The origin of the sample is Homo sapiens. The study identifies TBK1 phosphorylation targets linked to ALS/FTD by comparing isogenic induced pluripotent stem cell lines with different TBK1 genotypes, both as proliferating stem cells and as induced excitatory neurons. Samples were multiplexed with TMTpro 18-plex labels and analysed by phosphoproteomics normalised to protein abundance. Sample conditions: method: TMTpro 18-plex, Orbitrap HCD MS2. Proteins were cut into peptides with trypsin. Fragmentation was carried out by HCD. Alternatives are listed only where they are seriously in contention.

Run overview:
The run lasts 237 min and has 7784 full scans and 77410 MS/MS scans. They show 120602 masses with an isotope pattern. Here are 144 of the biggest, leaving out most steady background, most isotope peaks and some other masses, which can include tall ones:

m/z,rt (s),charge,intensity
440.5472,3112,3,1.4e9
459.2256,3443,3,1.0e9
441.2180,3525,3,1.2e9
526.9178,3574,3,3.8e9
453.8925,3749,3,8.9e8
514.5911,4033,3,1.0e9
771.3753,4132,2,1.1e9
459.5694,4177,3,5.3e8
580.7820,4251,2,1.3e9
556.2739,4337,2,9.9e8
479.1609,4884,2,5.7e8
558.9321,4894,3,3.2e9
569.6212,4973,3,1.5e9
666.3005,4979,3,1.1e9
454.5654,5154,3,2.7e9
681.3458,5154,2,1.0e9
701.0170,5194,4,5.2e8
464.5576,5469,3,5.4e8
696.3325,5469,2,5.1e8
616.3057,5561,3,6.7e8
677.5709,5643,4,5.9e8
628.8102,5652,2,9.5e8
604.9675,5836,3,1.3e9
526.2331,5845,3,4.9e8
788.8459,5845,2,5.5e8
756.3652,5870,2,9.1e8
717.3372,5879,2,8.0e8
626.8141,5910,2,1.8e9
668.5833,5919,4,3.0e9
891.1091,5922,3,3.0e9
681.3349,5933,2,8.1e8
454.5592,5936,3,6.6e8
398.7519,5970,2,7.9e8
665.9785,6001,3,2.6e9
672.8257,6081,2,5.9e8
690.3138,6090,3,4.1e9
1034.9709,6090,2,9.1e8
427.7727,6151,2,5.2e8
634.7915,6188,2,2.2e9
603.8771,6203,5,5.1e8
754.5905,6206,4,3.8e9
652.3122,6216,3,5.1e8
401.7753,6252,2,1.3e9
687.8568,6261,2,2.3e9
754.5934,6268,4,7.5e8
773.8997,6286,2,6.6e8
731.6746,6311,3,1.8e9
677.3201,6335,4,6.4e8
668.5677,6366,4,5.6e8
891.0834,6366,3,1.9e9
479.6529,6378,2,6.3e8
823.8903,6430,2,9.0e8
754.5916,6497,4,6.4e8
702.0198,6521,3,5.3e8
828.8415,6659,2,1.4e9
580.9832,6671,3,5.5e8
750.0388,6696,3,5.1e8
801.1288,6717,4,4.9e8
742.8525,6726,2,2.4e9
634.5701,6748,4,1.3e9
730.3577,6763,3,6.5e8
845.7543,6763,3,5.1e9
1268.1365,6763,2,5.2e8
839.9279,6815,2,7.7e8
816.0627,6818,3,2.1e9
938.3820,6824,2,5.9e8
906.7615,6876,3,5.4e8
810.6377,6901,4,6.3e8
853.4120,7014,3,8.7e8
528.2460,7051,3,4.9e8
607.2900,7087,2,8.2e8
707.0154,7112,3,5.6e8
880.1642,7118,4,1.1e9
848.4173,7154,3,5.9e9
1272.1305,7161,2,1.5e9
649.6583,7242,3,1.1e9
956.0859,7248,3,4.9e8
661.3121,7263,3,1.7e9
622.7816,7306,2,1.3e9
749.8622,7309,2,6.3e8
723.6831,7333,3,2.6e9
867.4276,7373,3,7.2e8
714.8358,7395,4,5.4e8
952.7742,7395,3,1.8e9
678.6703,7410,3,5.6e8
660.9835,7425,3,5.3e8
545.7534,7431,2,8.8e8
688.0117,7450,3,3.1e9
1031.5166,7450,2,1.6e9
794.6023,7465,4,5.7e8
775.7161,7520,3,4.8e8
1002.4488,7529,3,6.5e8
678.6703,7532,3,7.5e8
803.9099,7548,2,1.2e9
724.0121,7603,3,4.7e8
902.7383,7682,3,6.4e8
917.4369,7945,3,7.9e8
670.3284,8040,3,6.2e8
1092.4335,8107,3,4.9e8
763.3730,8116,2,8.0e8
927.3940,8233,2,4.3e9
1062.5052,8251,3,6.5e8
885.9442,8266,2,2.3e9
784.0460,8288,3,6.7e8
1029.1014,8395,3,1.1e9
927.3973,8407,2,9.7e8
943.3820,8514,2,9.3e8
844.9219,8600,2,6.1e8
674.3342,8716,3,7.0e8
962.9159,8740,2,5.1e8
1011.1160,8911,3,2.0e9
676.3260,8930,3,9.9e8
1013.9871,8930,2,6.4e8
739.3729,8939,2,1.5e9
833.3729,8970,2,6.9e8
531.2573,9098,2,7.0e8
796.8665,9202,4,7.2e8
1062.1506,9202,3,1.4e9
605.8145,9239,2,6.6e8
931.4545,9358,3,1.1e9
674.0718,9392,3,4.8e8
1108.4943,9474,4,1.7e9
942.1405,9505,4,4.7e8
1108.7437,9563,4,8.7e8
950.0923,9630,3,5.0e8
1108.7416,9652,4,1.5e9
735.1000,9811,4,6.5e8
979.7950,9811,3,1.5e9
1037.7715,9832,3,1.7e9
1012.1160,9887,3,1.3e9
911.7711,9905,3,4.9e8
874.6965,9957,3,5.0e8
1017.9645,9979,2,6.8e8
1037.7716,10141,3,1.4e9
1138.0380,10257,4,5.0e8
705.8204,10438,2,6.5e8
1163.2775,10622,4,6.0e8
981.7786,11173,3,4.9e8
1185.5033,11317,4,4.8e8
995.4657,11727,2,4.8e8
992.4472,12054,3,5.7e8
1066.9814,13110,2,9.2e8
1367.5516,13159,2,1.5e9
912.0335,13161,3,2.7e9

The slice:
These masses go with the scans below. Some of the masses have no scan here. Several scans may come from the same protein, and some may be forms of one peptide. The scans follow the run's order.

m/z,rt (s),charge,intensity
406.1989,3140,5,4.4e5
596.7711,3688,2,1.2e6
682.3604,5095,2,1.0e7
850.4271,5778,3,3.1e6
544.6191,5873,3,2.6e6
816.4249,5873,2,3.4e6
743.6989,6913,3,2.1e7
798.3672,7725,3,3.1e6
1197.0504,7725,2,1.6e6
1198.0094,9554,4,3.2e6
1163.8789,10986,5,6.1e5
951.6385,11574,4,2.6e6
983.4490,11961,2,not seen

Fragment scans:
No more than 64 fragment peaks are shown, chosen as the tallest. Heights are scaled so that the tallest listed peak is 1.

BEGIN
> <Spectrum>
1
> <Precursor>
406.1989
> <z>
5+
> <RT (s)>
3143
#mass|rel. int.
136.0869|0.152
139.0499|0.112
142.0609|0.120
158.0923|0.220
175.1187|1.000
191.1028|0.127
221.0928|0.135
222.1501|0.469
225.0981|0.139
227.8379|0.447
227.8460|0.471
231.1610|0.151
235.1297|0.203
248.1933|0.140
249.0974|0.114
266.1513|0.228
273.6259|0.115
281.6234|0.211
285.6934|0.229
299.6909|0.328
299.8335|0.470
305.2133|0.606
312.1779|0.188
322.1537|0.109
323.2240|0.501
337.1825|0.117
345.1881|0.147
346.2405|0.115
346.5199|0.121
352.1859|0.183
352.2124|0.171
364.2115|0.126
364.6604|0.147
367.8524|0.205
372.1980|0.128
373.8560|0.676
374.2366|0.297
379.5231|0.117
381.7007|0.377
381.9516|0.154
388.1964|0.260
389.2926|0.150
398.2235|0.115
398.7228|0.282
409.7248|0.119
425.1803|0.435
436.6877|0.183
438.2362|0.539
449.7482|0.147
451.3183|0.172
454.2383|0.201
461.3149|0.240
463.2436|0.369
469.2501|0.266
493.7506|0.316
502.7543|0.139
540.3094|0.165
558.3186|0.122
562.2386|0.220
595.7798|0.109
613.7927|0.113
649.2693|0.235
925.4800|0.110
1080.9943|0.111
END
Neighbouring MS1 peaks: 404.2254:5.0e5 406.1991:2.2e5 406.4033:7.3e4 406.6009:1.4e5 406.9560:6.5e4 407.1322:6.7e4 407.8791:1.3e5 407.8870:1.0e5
What each peak is: no assignments
Shortlist: no reliable match

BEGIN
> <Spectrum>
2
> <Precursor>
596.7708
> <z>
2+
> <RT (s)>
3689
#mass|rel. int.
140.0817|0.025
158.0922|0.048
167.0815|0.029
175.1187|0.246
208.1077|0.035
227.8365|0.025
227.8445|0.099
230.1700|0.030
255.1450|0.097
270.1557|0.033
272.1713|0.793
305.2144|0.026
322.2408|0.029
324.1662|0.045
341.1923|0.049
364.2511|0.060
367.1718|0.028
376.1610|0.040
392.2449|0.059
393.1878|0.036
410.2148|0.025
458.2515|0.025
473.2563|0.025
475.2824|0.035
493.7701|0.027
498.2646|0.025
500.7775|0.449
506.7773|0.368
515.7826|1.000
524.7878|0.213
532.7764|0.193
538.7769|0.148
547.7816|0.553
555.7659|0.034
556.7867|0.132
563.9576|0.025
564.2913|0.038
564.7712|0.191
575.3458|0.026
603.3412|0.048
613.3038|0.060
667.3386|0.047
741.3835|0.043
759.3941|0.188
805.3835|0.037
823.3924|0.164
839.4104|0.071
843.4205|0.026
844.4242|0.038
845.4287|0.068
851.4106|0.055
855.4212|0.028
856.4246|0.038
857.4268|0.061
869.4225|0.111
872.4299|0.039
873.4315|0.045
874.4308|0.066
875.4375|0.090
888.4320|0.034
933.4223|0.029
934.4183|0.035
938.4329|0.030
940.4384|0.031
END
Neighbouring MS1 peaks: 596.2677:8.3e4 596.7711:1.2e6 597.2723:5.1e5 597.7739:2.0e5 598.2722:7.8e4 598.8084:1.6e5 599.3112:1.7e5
What each peak is:
| m/z | ion |
|---|---|
| 158.0922 | y1-NH3 |
| 175.1187 | y1 |
| 255.1450 | y2-NH3 |
| 272.1713 | y2 |
| 305.2144 | intact tag |
| 341.1923 | y3-H3PO4 |
| 364.2511 | a1 |
| 392.2449 | b1 |
| 475.2824 | b2-CH4SO |
| 547.7816 | precursor-H3PO4++ |
| 564.7712 | precursor-CH4SO++ |
| 603.3412 | b3-CH4SO |
| 667.3386 | b3 |
| 823.3924 | b5-H3PO4 |
Shortlist:
* [TMTpro]-SM[Oxidation]QSS[Phospho]PR [very strong, 98%]
From: Ankyrin repeat domain-containing protein 31 (ANKRD31, Q8N7Z5) (or a close relative)

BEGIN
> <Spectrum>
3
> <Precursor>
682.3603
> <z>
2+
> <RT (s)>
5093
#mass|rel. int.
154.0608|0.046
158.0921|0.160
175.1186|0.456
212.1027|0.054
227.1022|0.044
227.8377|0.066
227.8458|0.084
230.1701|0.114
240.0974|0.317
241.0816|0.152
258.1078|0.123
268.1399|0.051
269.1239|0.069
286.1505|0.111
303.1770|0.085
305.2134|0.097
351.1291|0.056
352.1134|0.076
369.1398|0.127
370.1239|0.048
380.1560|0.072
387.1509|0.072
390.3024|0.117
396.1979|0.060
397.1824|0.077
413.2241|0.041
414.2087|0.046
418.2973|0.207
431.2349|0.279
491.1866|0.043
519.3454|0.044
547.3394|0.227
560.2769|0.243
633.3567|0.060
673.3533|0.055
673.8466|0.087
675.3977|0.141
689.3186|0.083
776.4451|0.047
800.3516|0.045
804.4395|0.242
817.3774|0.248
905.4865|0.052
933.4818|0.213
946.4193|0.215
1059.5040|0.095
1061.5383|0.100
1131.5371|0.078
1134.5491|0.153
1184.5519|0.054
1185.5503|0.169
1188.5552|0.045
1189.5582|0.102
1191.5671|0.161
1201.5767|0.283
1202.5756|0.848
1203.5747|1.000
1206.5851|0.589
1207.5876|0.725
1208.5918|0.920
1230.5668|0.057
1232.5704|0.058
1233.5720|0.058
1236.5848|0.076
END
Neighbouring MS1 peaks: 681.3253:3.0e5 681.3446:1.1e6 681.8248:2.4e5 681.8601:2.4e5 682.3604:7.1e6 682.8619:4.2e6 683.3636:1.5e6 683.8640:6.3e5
What each peak is:
| m/z | ion |
|---|---|
| 158.0921 | y1-NH3 |
| 175.1186 | y1 |
| 286.1505 | y2-NH3 |
| 303.1770 | y2 |
| 305.2134 | intact tag |
| 369.1398 | int EQE-H2O |
| 387.1509 | int EQE |
| 390.3024 | a1 |
| 413.2241 | y3-H2O |
| 414.2087 | y3-NH3 |
| 418.2973 | b1 |
| 431.2349 | y3 |
| 519.3454 | a2 |
| 547.3394 | b2 |
| 560.2769 | y4 |
| 673.3533 | precursor-H2O++ |
| 673.8466 | precursor-NH3++ |
| 675.3977 | b3 |
| 689.3186 | y5 |
| 776.4451 | a4 |
| 800.3516 | y6-NH3 |
| 804.4395 | b4 |
| 817.3774 | y6 |
| 905.4865 | a5 |
| 933.4818 | b5 |
| 946.4193 | y7 |
| 1061.5383 | b6 |
Shortlist:
* [TMTpro]-LEQEEQQR [very strong, 99%]
From: Mitochondrial import inner membrane translocase subunit TIM50 (TIMM50, Q3ZCQ8)

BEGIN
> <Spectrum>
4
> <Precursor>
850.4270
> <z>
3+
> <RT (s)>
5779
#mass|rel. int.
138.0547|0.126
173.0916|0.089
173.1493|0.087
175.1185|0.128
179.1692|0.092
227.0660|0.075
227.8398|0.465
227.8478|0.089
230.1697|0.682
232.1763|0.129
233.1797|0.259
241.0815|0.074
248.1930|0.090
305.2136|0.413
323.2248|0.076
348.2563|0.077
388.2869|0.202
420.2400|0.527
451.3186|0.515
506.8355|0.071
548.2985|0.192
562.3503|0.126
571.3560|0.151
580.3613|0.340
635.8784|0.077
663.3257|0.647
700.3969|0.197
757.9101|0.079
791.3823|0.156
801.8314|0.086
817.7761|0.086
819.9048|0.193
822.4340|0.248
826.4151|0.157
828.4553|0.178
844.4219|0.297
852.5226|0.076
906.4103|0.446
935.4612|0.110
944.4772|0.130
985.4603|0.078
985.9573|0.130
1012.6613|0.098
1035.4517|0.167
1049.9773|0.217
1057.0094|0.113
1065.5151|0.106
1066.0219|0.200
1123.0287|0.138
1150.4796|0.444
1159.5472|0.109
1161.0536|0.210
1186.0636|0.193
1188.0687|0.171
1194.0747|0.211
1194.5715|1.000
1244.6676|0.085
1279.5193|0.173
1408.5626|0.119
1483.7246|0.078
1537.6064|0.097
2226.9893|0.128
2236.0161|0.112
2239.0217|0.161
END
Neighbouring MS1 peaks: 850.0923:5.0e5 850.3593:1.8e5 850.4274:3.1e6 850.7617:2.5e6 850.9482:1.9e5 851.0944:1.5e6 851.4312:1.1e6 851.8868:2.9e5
What each peak is:
| m/z | ion |
|---|---|
| 305.2136 | intact tag |
| 420.2400 | b1 |
| 451.3186 | y1 |
| 506.8355 | y3++ |
| 548.2985 | b2 |
| 562.3503 | y2-H2O |
| 571.3560 | y4++ |
| 580.3613 | y2 |
| 635.8784 | y5++ |
| 663.3257 | b3 |
| 700.3969 | y6++ |
| 757.9101 | y7++ |
| 791.3823 | b4 |
| 822.4340 | y8++ |
| 844.4219 | precursor-H2O+++ |
| 906.4103 | b5 |
| 935.4612 | y10-NH3++ |
| 985.4603 | b11++ |
| 985.9573 | b11++ isotope |
| 1012.6613 | y3 |
| 1035.4517 | b6 |
| 1049.9773 | b12++ |
| 1057.0094 | y12-NH3++ |
| 1065.5151 | y12++ |
| 1066.0219 | y12++ isotope |
| 1150.4796 | b7 |
| 1279.5193 | b8 |
| 1408.5626 | b9 |
| 1537.6064 | b10 |
Shortlist:
* [TMTpro]-DQDQDEDEEEK[TMTpro]EK[TMTpro] [very strong, 99%]
From: General transcription factor IIF subunit 1 (GTF2F1, P35269)

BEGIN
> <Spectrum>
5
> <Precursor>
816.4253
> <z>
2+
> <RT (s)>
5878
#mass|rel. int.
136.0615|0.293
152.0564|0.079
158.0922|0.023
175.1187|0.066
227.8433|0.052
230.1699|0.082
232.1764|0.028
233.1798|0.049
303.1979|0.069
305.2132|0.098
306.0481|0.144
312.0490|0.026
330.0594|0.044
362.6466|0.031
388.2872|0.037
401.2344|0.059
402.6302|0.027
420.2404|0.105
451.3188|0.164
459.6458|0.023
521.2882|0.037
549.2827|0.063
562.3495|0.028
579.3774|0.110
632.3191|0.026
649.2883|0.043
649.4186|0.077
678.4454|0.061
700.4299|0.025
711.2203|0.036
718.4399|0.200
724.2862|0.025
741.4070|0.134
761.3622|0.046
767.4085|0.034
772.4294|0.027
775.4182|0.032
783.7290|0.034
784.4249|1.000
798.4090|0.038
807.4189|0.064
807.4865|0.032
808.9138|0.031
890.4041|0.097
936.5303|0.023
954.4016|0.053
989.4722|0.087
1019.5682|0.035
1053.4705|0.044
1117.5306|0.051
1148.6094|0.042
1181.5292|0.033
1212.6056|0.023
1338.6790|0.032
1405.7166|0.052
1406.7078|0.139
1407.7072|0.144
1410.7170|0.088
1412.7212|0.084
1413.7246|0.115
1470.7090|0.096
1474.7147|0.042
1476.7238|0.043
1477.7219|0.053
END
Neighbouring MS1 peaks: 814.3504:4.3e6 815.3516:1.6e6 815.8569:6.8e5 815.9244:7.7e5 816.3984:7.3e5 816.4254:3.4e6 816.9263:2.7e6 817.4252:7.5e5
What each peak is:
| m/z | ion |
|---|---|
| 305.2132 | intact tag |
| 420.2404 | b1 |
| 451.3188 | y1 |
| 521.2882 | a2 |
| 549.2827 | b2 |
| 562.3495 | y2-NH3 |
| 579.3774 | y2 |
| 632.3191 | b3-CH4SO |
| 678.4454 | y3 |
| 761.3622 | b4-CH4SO |
| 784.4249 | precursor-CH4SO++ |
| 807.4189 | precursor-H2O++ |
| 807.4865 | y4 |
| 890.4041 | b5-CH4SO |
| 936.5303 | y5 |
| 954.4016 | b5 |
| 989.4722 | b6-CH4SO |
| 1019.5682 | y6-CH4SO |
| 1053.4705 | b6 |
| 1117.5306 | b7-CH4SO |
| 1148.6094 | y7-CH4SO |
| 1181.5292 | b7 |
| 1212.6056 | y7 |
Shortlist:
* [TMTpro]-DEM[Oxidation]EEVQK[TMTpro] [very strong, 99%]
From: Mitochondrial ribonuclease P catalytic subunit (PRORP, O15091)

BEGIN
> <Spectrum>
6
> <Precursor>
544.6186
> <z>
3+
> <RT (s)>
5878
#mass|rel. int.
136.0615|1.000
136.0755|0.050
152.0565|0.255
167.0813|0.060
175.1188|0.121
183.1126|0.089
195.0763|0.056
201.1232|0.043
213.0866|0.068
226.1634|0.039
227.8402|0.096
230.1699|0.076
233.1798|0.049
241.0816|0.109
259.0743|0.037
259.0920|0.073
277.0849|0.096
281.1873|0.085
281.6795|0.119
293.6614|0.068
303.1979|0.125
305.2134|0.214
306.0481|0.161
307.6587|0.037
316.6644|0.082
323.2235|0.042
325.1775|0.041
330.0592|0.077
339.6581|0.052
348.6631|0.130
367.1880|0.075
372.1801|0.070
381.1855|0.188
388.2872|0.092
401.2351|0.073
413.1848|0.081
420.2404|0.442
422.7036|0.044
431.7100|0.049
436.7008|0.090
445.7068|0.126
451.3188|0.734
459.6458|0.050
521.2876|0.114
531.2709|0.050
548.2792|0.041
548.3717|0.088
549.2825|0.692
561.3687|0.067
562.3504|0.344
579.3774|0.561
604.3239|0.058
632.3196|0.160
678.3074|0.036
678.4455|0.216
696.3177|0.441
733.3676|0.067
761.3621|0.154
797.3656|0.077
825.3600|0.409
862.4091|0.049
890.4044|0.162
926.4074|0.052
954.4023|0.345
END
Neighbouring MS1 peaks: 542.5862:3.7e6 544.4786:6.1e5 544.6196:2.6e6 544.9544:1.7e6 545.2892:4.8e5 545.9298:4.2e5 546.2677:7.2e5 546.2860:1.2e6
Same neutral mass as scan 5, in a different charge state and at about the same time. Recurring here: that scan's b1, b2, b5, y1, y2 and y3.
What each peak is:
| m/z | ion |
|---|---|
| 226.1634 | y1++ |
| 241.0816 | int EE-H2O |
| 259.0743 | int EM[Oxidation]-H2O |
| 259.0920 | int EE |
| 277.0849 | int EM[Oxidation] |
| 281.6795 | y2-NH3++ |
| 305.2134 | intact tag |
| 420.2404 | b1 |
| 451.3188 | y1 |
| 521.2876 | a2 |
| 531.2709 | b2-H2O |
| 549.2825 | b2 |
| 561.3687 | y2-H2O |
| 562.3504 | y2-NH3 |
| 579.3774 | y2 |
| 632.3196 | b3-CH4SO |
| 678.3074 | b3-H2O |
| 678.4455 | y3 |
| 696.3177 | b3 |
| 761.3621 | b4-CH4SO |
| 797.3656 | a4 |
| 825.3600 | b4 |
| 890.4044 | b5-CH4SO |
| 926.4074 | a5 |
| 954.4023 | b5 |
Shortlist:
* [TMTpro]-DEM[Oxidation]EEVQK[TMTpro] [very strong, 99%]
From: Mitochondrial ribonuclease P catalytic subunit (PRORP, O15091)

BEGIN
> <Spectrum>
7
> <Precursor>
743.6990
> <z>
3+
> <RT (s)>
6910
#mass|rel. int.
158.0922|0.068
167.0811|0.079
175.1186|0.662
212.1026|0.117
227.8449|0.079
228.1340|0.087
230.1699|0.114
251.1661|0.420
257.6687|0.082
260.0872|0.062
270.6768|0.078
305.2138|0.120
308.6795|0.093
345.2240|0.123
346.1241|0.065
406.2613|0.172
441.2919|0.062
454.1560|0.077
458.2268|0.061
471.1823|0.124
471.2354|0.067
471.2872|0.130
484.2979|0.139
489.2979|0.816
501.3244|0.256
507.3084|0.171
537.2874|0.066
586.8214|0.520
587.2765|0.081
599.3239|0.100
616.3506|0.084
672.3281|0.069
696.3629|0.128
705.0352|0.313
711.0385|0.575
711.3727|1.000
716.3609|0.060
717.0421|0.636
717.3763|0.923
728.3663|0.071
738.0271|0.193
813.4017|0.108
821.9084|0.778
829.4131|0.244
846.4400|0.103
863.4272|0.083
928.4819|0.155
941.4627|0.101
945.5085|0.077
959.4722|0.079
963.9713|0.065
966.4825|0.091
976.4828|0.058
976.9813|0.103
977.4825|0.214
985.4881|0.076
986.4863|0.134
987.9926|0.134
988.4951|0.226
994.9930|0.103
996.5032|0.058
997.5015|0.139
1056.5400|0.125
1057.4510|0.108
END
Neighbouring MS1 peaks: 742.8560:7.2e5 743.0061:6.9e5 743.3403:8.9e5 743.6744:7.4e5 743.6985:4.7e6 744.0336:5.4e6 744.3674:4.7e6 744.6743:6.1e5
What each peak is:
| m/z | ion |
|---|---|
| 158.0922 | y1-NH3 |
| 175.1186 | y1 |
| 212.1026 | int PN |
| 228.1340 | int VQ |
| 251.1661 | y4++ |
| 260.0872 | int SGD |
| 305.2138 | intact tag |
| 308.6795 | y5++ |
| 346.1241 | int TED |
| 406.2613 | b1 |
| 458.2268 | int QVTE |
| 471.1823 | int PNSGD |
| 484.2979 | y4-NH3 |
| 489.2979 | b2-H3PO4 |
| 501.3244 | y4 |
| 537.2874 | y9++ |
| 586.8214 | y10++ |
| 587.2765 | b2 |
| 599.3239 | y5-NH3 |
| 616.3506 | y5 |
| 711.0385 | precursor-H3PO4+++ |
| 711.3727 | precursor-H3PO4+++ isotope |
| 716.3609 | y13++ |
| 728.3663 | y6-NH3 |
| 738.0271 | precursor-NH3+++ |
| 813.4017 | y15-NH3++ |
| 821.9084 | y15++ |
| 829.4131 | y7-NH3 |
| 846.4400 | y7 |
| 863.4272 | y16-H3PO4++ |
| 928.4819 | y8-NH3 |
| 945.5085 | y8 |
| 959.4722 | b7-H3PO4 |
| 1056.5400 | y9-NH3 |
| 1057.4510 | b7 |
Shortlist:
* [TMTpro]-TT[Phospho]PNSGDVQVTEDAVRR [very strong, 98%]
From: General transcription factor IIF subunit 1 (GTF2F1, P35269)

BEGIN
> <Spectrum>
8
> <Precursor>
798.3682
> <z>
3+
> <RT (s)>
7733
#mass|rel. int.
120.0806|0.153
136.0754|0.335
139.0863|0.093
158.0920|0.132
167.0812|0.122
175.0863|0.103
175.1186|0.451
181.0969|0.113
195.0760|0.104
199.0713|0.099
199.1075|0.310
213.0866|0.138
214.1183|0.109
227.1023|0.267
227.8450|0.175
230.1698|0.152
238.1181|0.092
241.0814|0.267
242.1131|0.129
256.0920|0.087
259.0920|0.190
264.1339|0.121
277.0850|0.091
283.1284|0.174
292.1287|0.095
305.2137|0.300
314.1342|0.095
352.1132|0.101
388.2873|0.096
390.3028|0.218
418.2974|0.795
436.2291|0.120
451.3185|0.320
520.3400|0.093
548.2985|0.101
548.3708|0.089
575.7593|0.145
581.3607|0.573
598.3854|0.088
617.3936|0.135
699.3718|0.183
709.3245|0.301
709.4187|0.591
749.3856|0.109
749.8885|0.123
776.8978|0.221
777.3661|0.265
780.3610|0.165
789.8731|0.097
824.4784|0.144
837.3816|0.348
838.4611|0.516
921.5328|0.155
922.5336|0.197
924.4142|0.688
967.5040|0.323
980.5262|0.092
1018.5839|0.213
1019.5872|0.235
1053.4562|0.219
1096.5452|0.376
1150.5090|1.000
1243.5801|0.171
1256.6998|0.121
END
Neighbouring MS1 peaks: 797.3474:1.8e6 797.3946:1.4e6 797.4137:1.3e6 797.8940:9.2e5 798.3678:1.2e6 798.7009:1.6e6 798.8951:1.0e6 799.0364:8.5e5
What each peak is:
| m/z | ion |
|---|---|
| 120.0806 | immonium F |
| 136.0754 | immonium Y |
| 158.0920 | y1-NH3 |
| 175.1186 | y1 |
| 199.1075 | int PE-CO |
| 227.1023 | int PE |
| 241.0814 | int EE-H2O |
| 259.0920 | int EE |
| 264.1339 | int YQ-CO |
| 277.0850 | int EM[Oxidation] |
| 292.1287 | int YQ |
| 305.2137 | intact tag |
| 314.1342 | int PES |
| 390.3028 | a1 |
| 418.2974 | b1 |
| 436.2291 | y3 |
| 575.7593 | y11++ |
| 581.3607 | b2 |
| 709.3245 | y6 |
| 709.4187 | b3 |
| 780.3610 | y7 |
| 837.3816 | y8 |
| 838.4611 | b4 |
| 924.4142 | y9 |
| 967.5040 | b5 |
| 1053.4562 | y10 |
| 1096.5452 | b6 |
| 1150.5090 | y11 |
| 1243.5801 | b7 |
Shortlist:
* [TMTpro]-IYQEEEM[Oxidation]PESGAGSEFNR [very strong, 99%]
From: General transcription factor IIF subunit 1 (GTF2F1, P35269)

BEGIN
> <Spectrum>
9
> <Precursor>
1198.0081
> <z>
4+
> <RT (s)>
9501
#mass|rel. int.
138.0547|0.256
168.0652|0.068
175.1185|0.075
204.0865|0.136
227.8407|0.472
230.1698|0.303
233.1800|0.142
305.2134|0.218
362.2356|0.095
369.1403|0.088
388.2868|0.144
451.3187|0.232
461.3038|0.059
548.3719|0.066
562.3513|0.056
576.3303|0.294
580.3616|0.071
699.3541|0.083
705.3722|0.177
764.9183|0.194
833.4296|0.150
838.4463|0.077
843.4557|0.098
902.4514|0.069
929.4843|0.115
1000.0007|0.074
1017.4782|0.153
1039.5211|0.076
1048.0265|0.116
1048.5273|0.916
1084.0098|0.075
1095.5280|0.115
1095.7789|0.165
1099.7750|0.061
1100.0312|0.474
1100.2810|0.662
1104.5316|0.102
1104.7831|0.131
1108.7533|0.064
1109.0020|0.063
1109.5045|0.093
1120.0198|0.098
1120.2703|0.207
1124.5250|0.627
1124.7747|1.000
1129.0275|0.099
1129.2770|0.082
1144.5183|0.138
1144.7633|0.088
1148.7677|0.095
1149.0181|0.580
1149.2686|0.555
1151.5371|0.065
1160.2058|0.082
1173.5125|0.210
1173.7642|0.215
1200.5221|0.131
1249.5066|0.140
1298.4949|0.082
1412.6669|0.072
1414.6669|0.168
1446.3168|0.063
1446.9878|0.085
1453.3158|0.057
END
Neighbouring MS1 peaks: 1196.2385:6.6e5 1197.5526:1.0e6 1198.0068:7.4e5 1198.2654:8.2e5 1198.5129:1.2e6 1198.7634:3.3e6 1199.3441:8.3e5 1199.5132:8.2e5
What each peak is:
| m/z | ion |
|---|---|
| 305.2134 | intact tag |
| 362.2356 | b1 |
| 451.3187 | y1 |
| 461.3038 | b2 |
| 562.3513 | y2-H2O |
| 576.3303 | b3 |
| 580.3616 | y2 |
| 699.3541 | y12+++ |
| 705.3722 | b4 |
| 764.9183 | y7++ |
| 833.4296 | b5 |
| 838.4463 | y4 |
| 843.4557 | y13+++ |
| 902.4514 | b6-H3PO4 |
| 929.4843 | y15+++ |
| 1000.0007 | y11++ |
| 1017.4782 | b7-H3PO4 |
| 1039.5211 | y12-H2O++ |
| 1048.5273 | y12++ |
| 1173.5125 | precursor-H3PO4++++ |
| 1173.7642 | precursor-H3PO4++++ isotope |
| 1298.4949 | b16-H3PO4++ |
Shortlist:
* [TMTpro]-GVDEQS[Phospho]DS[Phospho]S[Phospho]EES[Phospho]EEEK[TMTpro]PPEEDK[TMTpro]EEEEEK[TMTpro] [strong, 95%]
From: General transcription factor IIF subunit 1 (GTF2F1, P35269)

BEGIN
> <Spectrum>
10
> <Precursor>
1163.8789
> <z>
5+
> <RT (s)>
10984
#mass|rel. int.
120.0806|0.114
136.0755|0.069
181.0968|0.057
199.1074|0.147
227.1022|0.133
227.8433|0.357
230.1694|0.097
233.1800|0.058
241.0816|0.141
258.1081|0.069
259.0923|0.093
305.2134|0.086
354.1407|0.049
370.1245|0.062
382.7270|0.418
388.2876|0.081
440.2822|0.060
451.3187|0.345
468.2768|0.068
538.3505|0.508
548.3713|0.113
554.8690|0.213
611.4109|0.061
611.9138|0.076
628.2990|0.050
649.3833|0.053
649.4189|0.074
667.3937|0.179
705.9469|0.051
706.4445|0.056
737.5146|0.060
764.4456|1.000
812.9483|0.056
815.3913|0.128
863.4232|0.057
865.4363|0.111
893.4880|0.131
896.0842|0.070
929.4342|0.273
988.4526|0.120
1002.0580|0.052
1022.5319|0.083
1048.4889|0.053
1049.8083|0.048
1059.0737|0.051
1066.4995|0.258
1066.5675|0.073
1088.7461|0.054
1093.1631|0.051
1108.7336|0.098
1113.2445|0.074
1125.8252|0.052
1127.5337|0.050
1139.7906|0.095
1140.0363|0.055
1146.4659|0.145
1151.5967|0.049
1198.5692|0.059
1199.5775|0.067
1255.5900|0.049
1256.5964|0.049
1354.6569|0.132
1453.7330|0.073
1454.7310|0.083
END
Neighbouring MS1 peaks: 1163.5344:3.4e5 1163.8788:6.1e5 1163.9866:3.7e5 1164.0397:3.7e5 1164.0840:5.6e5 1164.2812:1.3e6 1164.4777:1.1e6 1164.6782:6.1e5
What each peak is: no assignments
Shortlist: no confident match

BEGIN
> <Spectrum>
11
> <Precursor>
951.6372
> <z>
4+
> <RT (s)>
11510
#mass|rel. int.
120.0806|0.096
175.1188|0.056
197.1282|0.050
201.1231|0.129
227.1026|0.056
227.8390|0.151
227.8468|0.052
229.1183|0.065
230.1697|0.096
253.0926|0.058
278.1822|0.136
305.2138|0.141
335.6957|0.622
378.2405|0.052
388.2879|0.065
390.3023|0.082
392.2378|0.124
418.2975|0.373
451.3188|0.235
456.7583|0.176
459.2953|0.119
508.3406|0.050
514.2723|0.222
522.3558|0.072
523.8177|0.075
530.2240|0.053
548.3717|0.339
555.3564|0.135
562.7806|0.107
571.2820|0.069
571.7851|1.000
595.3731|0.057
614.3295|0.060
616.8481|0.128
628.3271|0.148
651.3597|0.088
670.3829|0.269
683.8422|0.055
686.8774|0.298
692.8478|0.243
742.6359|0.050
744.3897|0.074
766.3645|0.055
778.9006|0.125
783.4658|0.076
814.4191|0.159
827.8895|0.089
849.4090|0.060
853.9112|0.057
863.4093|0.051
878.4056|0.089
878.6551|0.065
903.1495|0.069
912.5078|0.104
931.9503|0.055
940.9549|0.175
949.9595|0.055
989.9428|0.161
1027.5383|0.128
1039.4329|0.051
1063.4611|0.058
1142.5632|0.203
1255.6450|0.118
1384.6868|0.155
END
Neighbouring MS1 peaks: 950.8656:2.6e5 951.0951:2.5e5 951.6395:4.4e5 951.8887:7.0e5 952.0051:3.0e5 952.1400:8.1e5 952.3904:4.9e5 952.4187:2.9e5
What each peak is:
| m/z | ion |
|---|---|
| 197.1282 | int VP |
| 201.1231 | int DL-CO |
| 229.1183 | int DL |
| 253.0926 | int HD |
| 278.1822 | b2++ |
| 305.2138 | intact tag |
| 335.6957 | b3++ |
| 390.3023 | a1 |
| 392.2378 | b4++ |
| 418.2975 | b1 |
| 451.3188 | y1 |
| 456.7583 | b5++ |
| 459.2953 | y6++ |
| 514.2723 | b6++ |
| 523.8177 | y7++ |
| 548.3717 | y2 |
| 555.3564 | b2 |
| 562.7806 | b7-H2O++ |
| 571.7851 | b7++ |
| 616.8481 | y9++ |
| 628.3271 | b8++ |
| 651.3597 | y10-H3PO4++ |
| 670.3829 | b3 |
| 683.8422 | b9-H2O++ |
| 686.8774 | y11-H3PO4++ |
| 692.8478 | b9++ |
| 744.3897 | y12-H3PO4++ |
| 766.3645 | b10++ |
| 783.4658 | b4 |
| 827.8895 | y13-H3PO4++ |
| 863.4093 | y14-H3PO4++ |
| 912.5078 | b5 |
| 1027.5383 | b6 |
| 1142.5632 | b7 |
| 1255.6450 | b8 |
| 1384.6868 | b9 |
Shortlist:
* [TMTpro]-IHDLEDDLEM[Oxidation]S[Phospho]S[Phospho]DAS[Phospho]DAS[Phospho]GEEGGRVPK[TMTpro] [strong, 95%]
From: General transcription factor IIF subunit 1 (GTF2F1, P35269)

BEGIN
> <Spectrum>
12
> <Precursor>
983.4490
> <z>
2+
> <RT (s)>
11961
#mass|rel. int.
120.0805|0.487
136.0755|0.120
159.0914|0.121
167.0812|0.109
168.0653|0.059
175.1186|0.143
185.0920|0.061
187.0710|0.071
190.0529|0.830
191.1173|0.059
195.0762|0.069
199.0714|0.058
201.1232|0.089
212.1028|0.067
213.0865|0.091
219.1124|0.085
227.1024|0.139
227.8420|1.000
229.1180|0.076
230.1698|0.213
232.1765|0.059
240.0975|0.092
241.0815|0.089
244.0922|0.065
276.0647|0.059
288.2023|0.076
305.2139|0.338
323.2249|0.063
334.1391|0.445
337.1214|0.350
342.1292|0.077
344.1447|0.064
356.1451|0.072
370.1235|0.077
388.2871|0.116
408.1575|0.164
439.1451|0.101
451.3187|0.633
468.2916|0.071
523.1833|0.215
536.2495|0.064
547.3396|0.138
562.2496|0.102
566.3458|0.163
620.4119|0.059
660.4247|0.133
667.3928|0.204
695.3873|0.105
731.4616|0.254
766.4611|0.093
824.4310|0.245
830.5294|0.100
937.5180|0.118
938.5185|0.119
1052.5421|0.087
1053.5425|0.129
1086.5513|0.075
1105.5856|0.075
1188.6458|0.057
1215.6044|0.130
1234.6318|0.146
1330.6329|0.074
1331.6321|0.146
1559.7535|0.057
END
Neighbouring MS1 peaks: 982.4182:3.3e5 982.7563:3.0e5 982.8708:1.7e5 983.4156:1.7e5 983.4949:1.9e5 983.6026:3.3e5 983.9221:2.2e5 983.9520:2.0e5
What each peak is:
| m/z | ion |
|---|---|
| 120.0805 | immonium F |
| 136.0755 | immonium Y |
| 190.0529 | b1 |
| 305.2139 | intact tag |
| 334.1391 | int FAD |
| 337.1214 | b2 |
| 344.1447 | int DLD |
| 408.1575 | b3 |
| 451.3187 | y1 |
| 523.1833 | b4 |
| 566.3458 | y2 |
| 695.3873 | y3 |
| 824.4310 | y4 |
| 937.5180 | y5 |
| 938.5185 | y5 isotope |
| 1052.5421 | y6 |
| 1215.6044 | y7 |
| 1330.6329 | y8 |
Shortlist:
* [Acetyl]-M[Oxidation]FADLDYDIEEDK[TMTpro] [very strong, 99%]
From: PRKCA-binding protein (PICK1, Q9NRD5)

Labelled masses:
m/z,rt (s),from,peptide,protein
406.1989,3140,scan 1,unknown,-
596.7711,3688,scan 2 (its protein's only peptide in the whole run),[TMTpro]-SM[Oxidation]QSS[Phospho]PR,ANKRD31 (or a close relative) (rests on one peptide)
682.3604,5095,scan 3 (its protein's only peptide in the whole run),[TMTpro]-LEQEEQQR,TIMM50 (rests on one peptide)
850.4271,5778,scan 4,[TMTpro]-DQDQDEDEEEK[TMTpro]EK[TMTpro],GTF2F1
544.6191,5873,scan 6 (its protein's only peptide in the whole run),[TMTpro]-DEM[Oxidation]EEVQK[TMTpro],PRORP (rests on one peptide)
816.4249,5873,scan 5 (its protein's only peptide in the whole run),[TMTpro]-DEM[Oxidation]EEVQK[TMTpro],PRORP (rests on one peptide)
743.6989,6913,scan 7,[TMTpro]-TT[Phospho]PNSGDVQVTEDAVRR,GTF2F1
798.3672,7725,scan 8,[TMTpro]-IYQEEEM[Oxidation]PESGAGSEFNR,GTF2F1
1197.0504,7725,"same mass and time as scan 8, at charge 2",[TMTpro]-IYQEEEM[Oxidation]PESGAGSEFNR,GTF2F1
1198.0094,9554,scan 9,[TMTpro]-GVDEQS[Phospho]DS[Phospho]S[Phospho]EES[Phospho]EEEK[TMTpro]PPEEDK[TMTpro]EEEEEK[TMTpro],GTF2F1
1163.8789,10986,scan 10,unknown,-
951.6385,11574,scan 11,[TMTpro]-IHDLEDDLEM[Oxidation]S[Phospho]S[Phospho]DAS[Phospho]DAS[Phospho]GEEGGRVPK[TMTpro],GTF2F1
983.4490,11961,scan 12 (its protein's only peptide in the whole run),[Acetyl]-M[Oxidation]FADLDYDIEEDK[TMTpro],PICK1 (rests on one peptide)

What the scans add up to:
- Scans 4, 7, 8, 9 and 11: 5 peptides of General transcription factor IIF subunit 1 (GTF2F1, P35269). These scans cover residues 56-73, 184-196, 207-233, 300-327 and 445-461 of its 517 residues.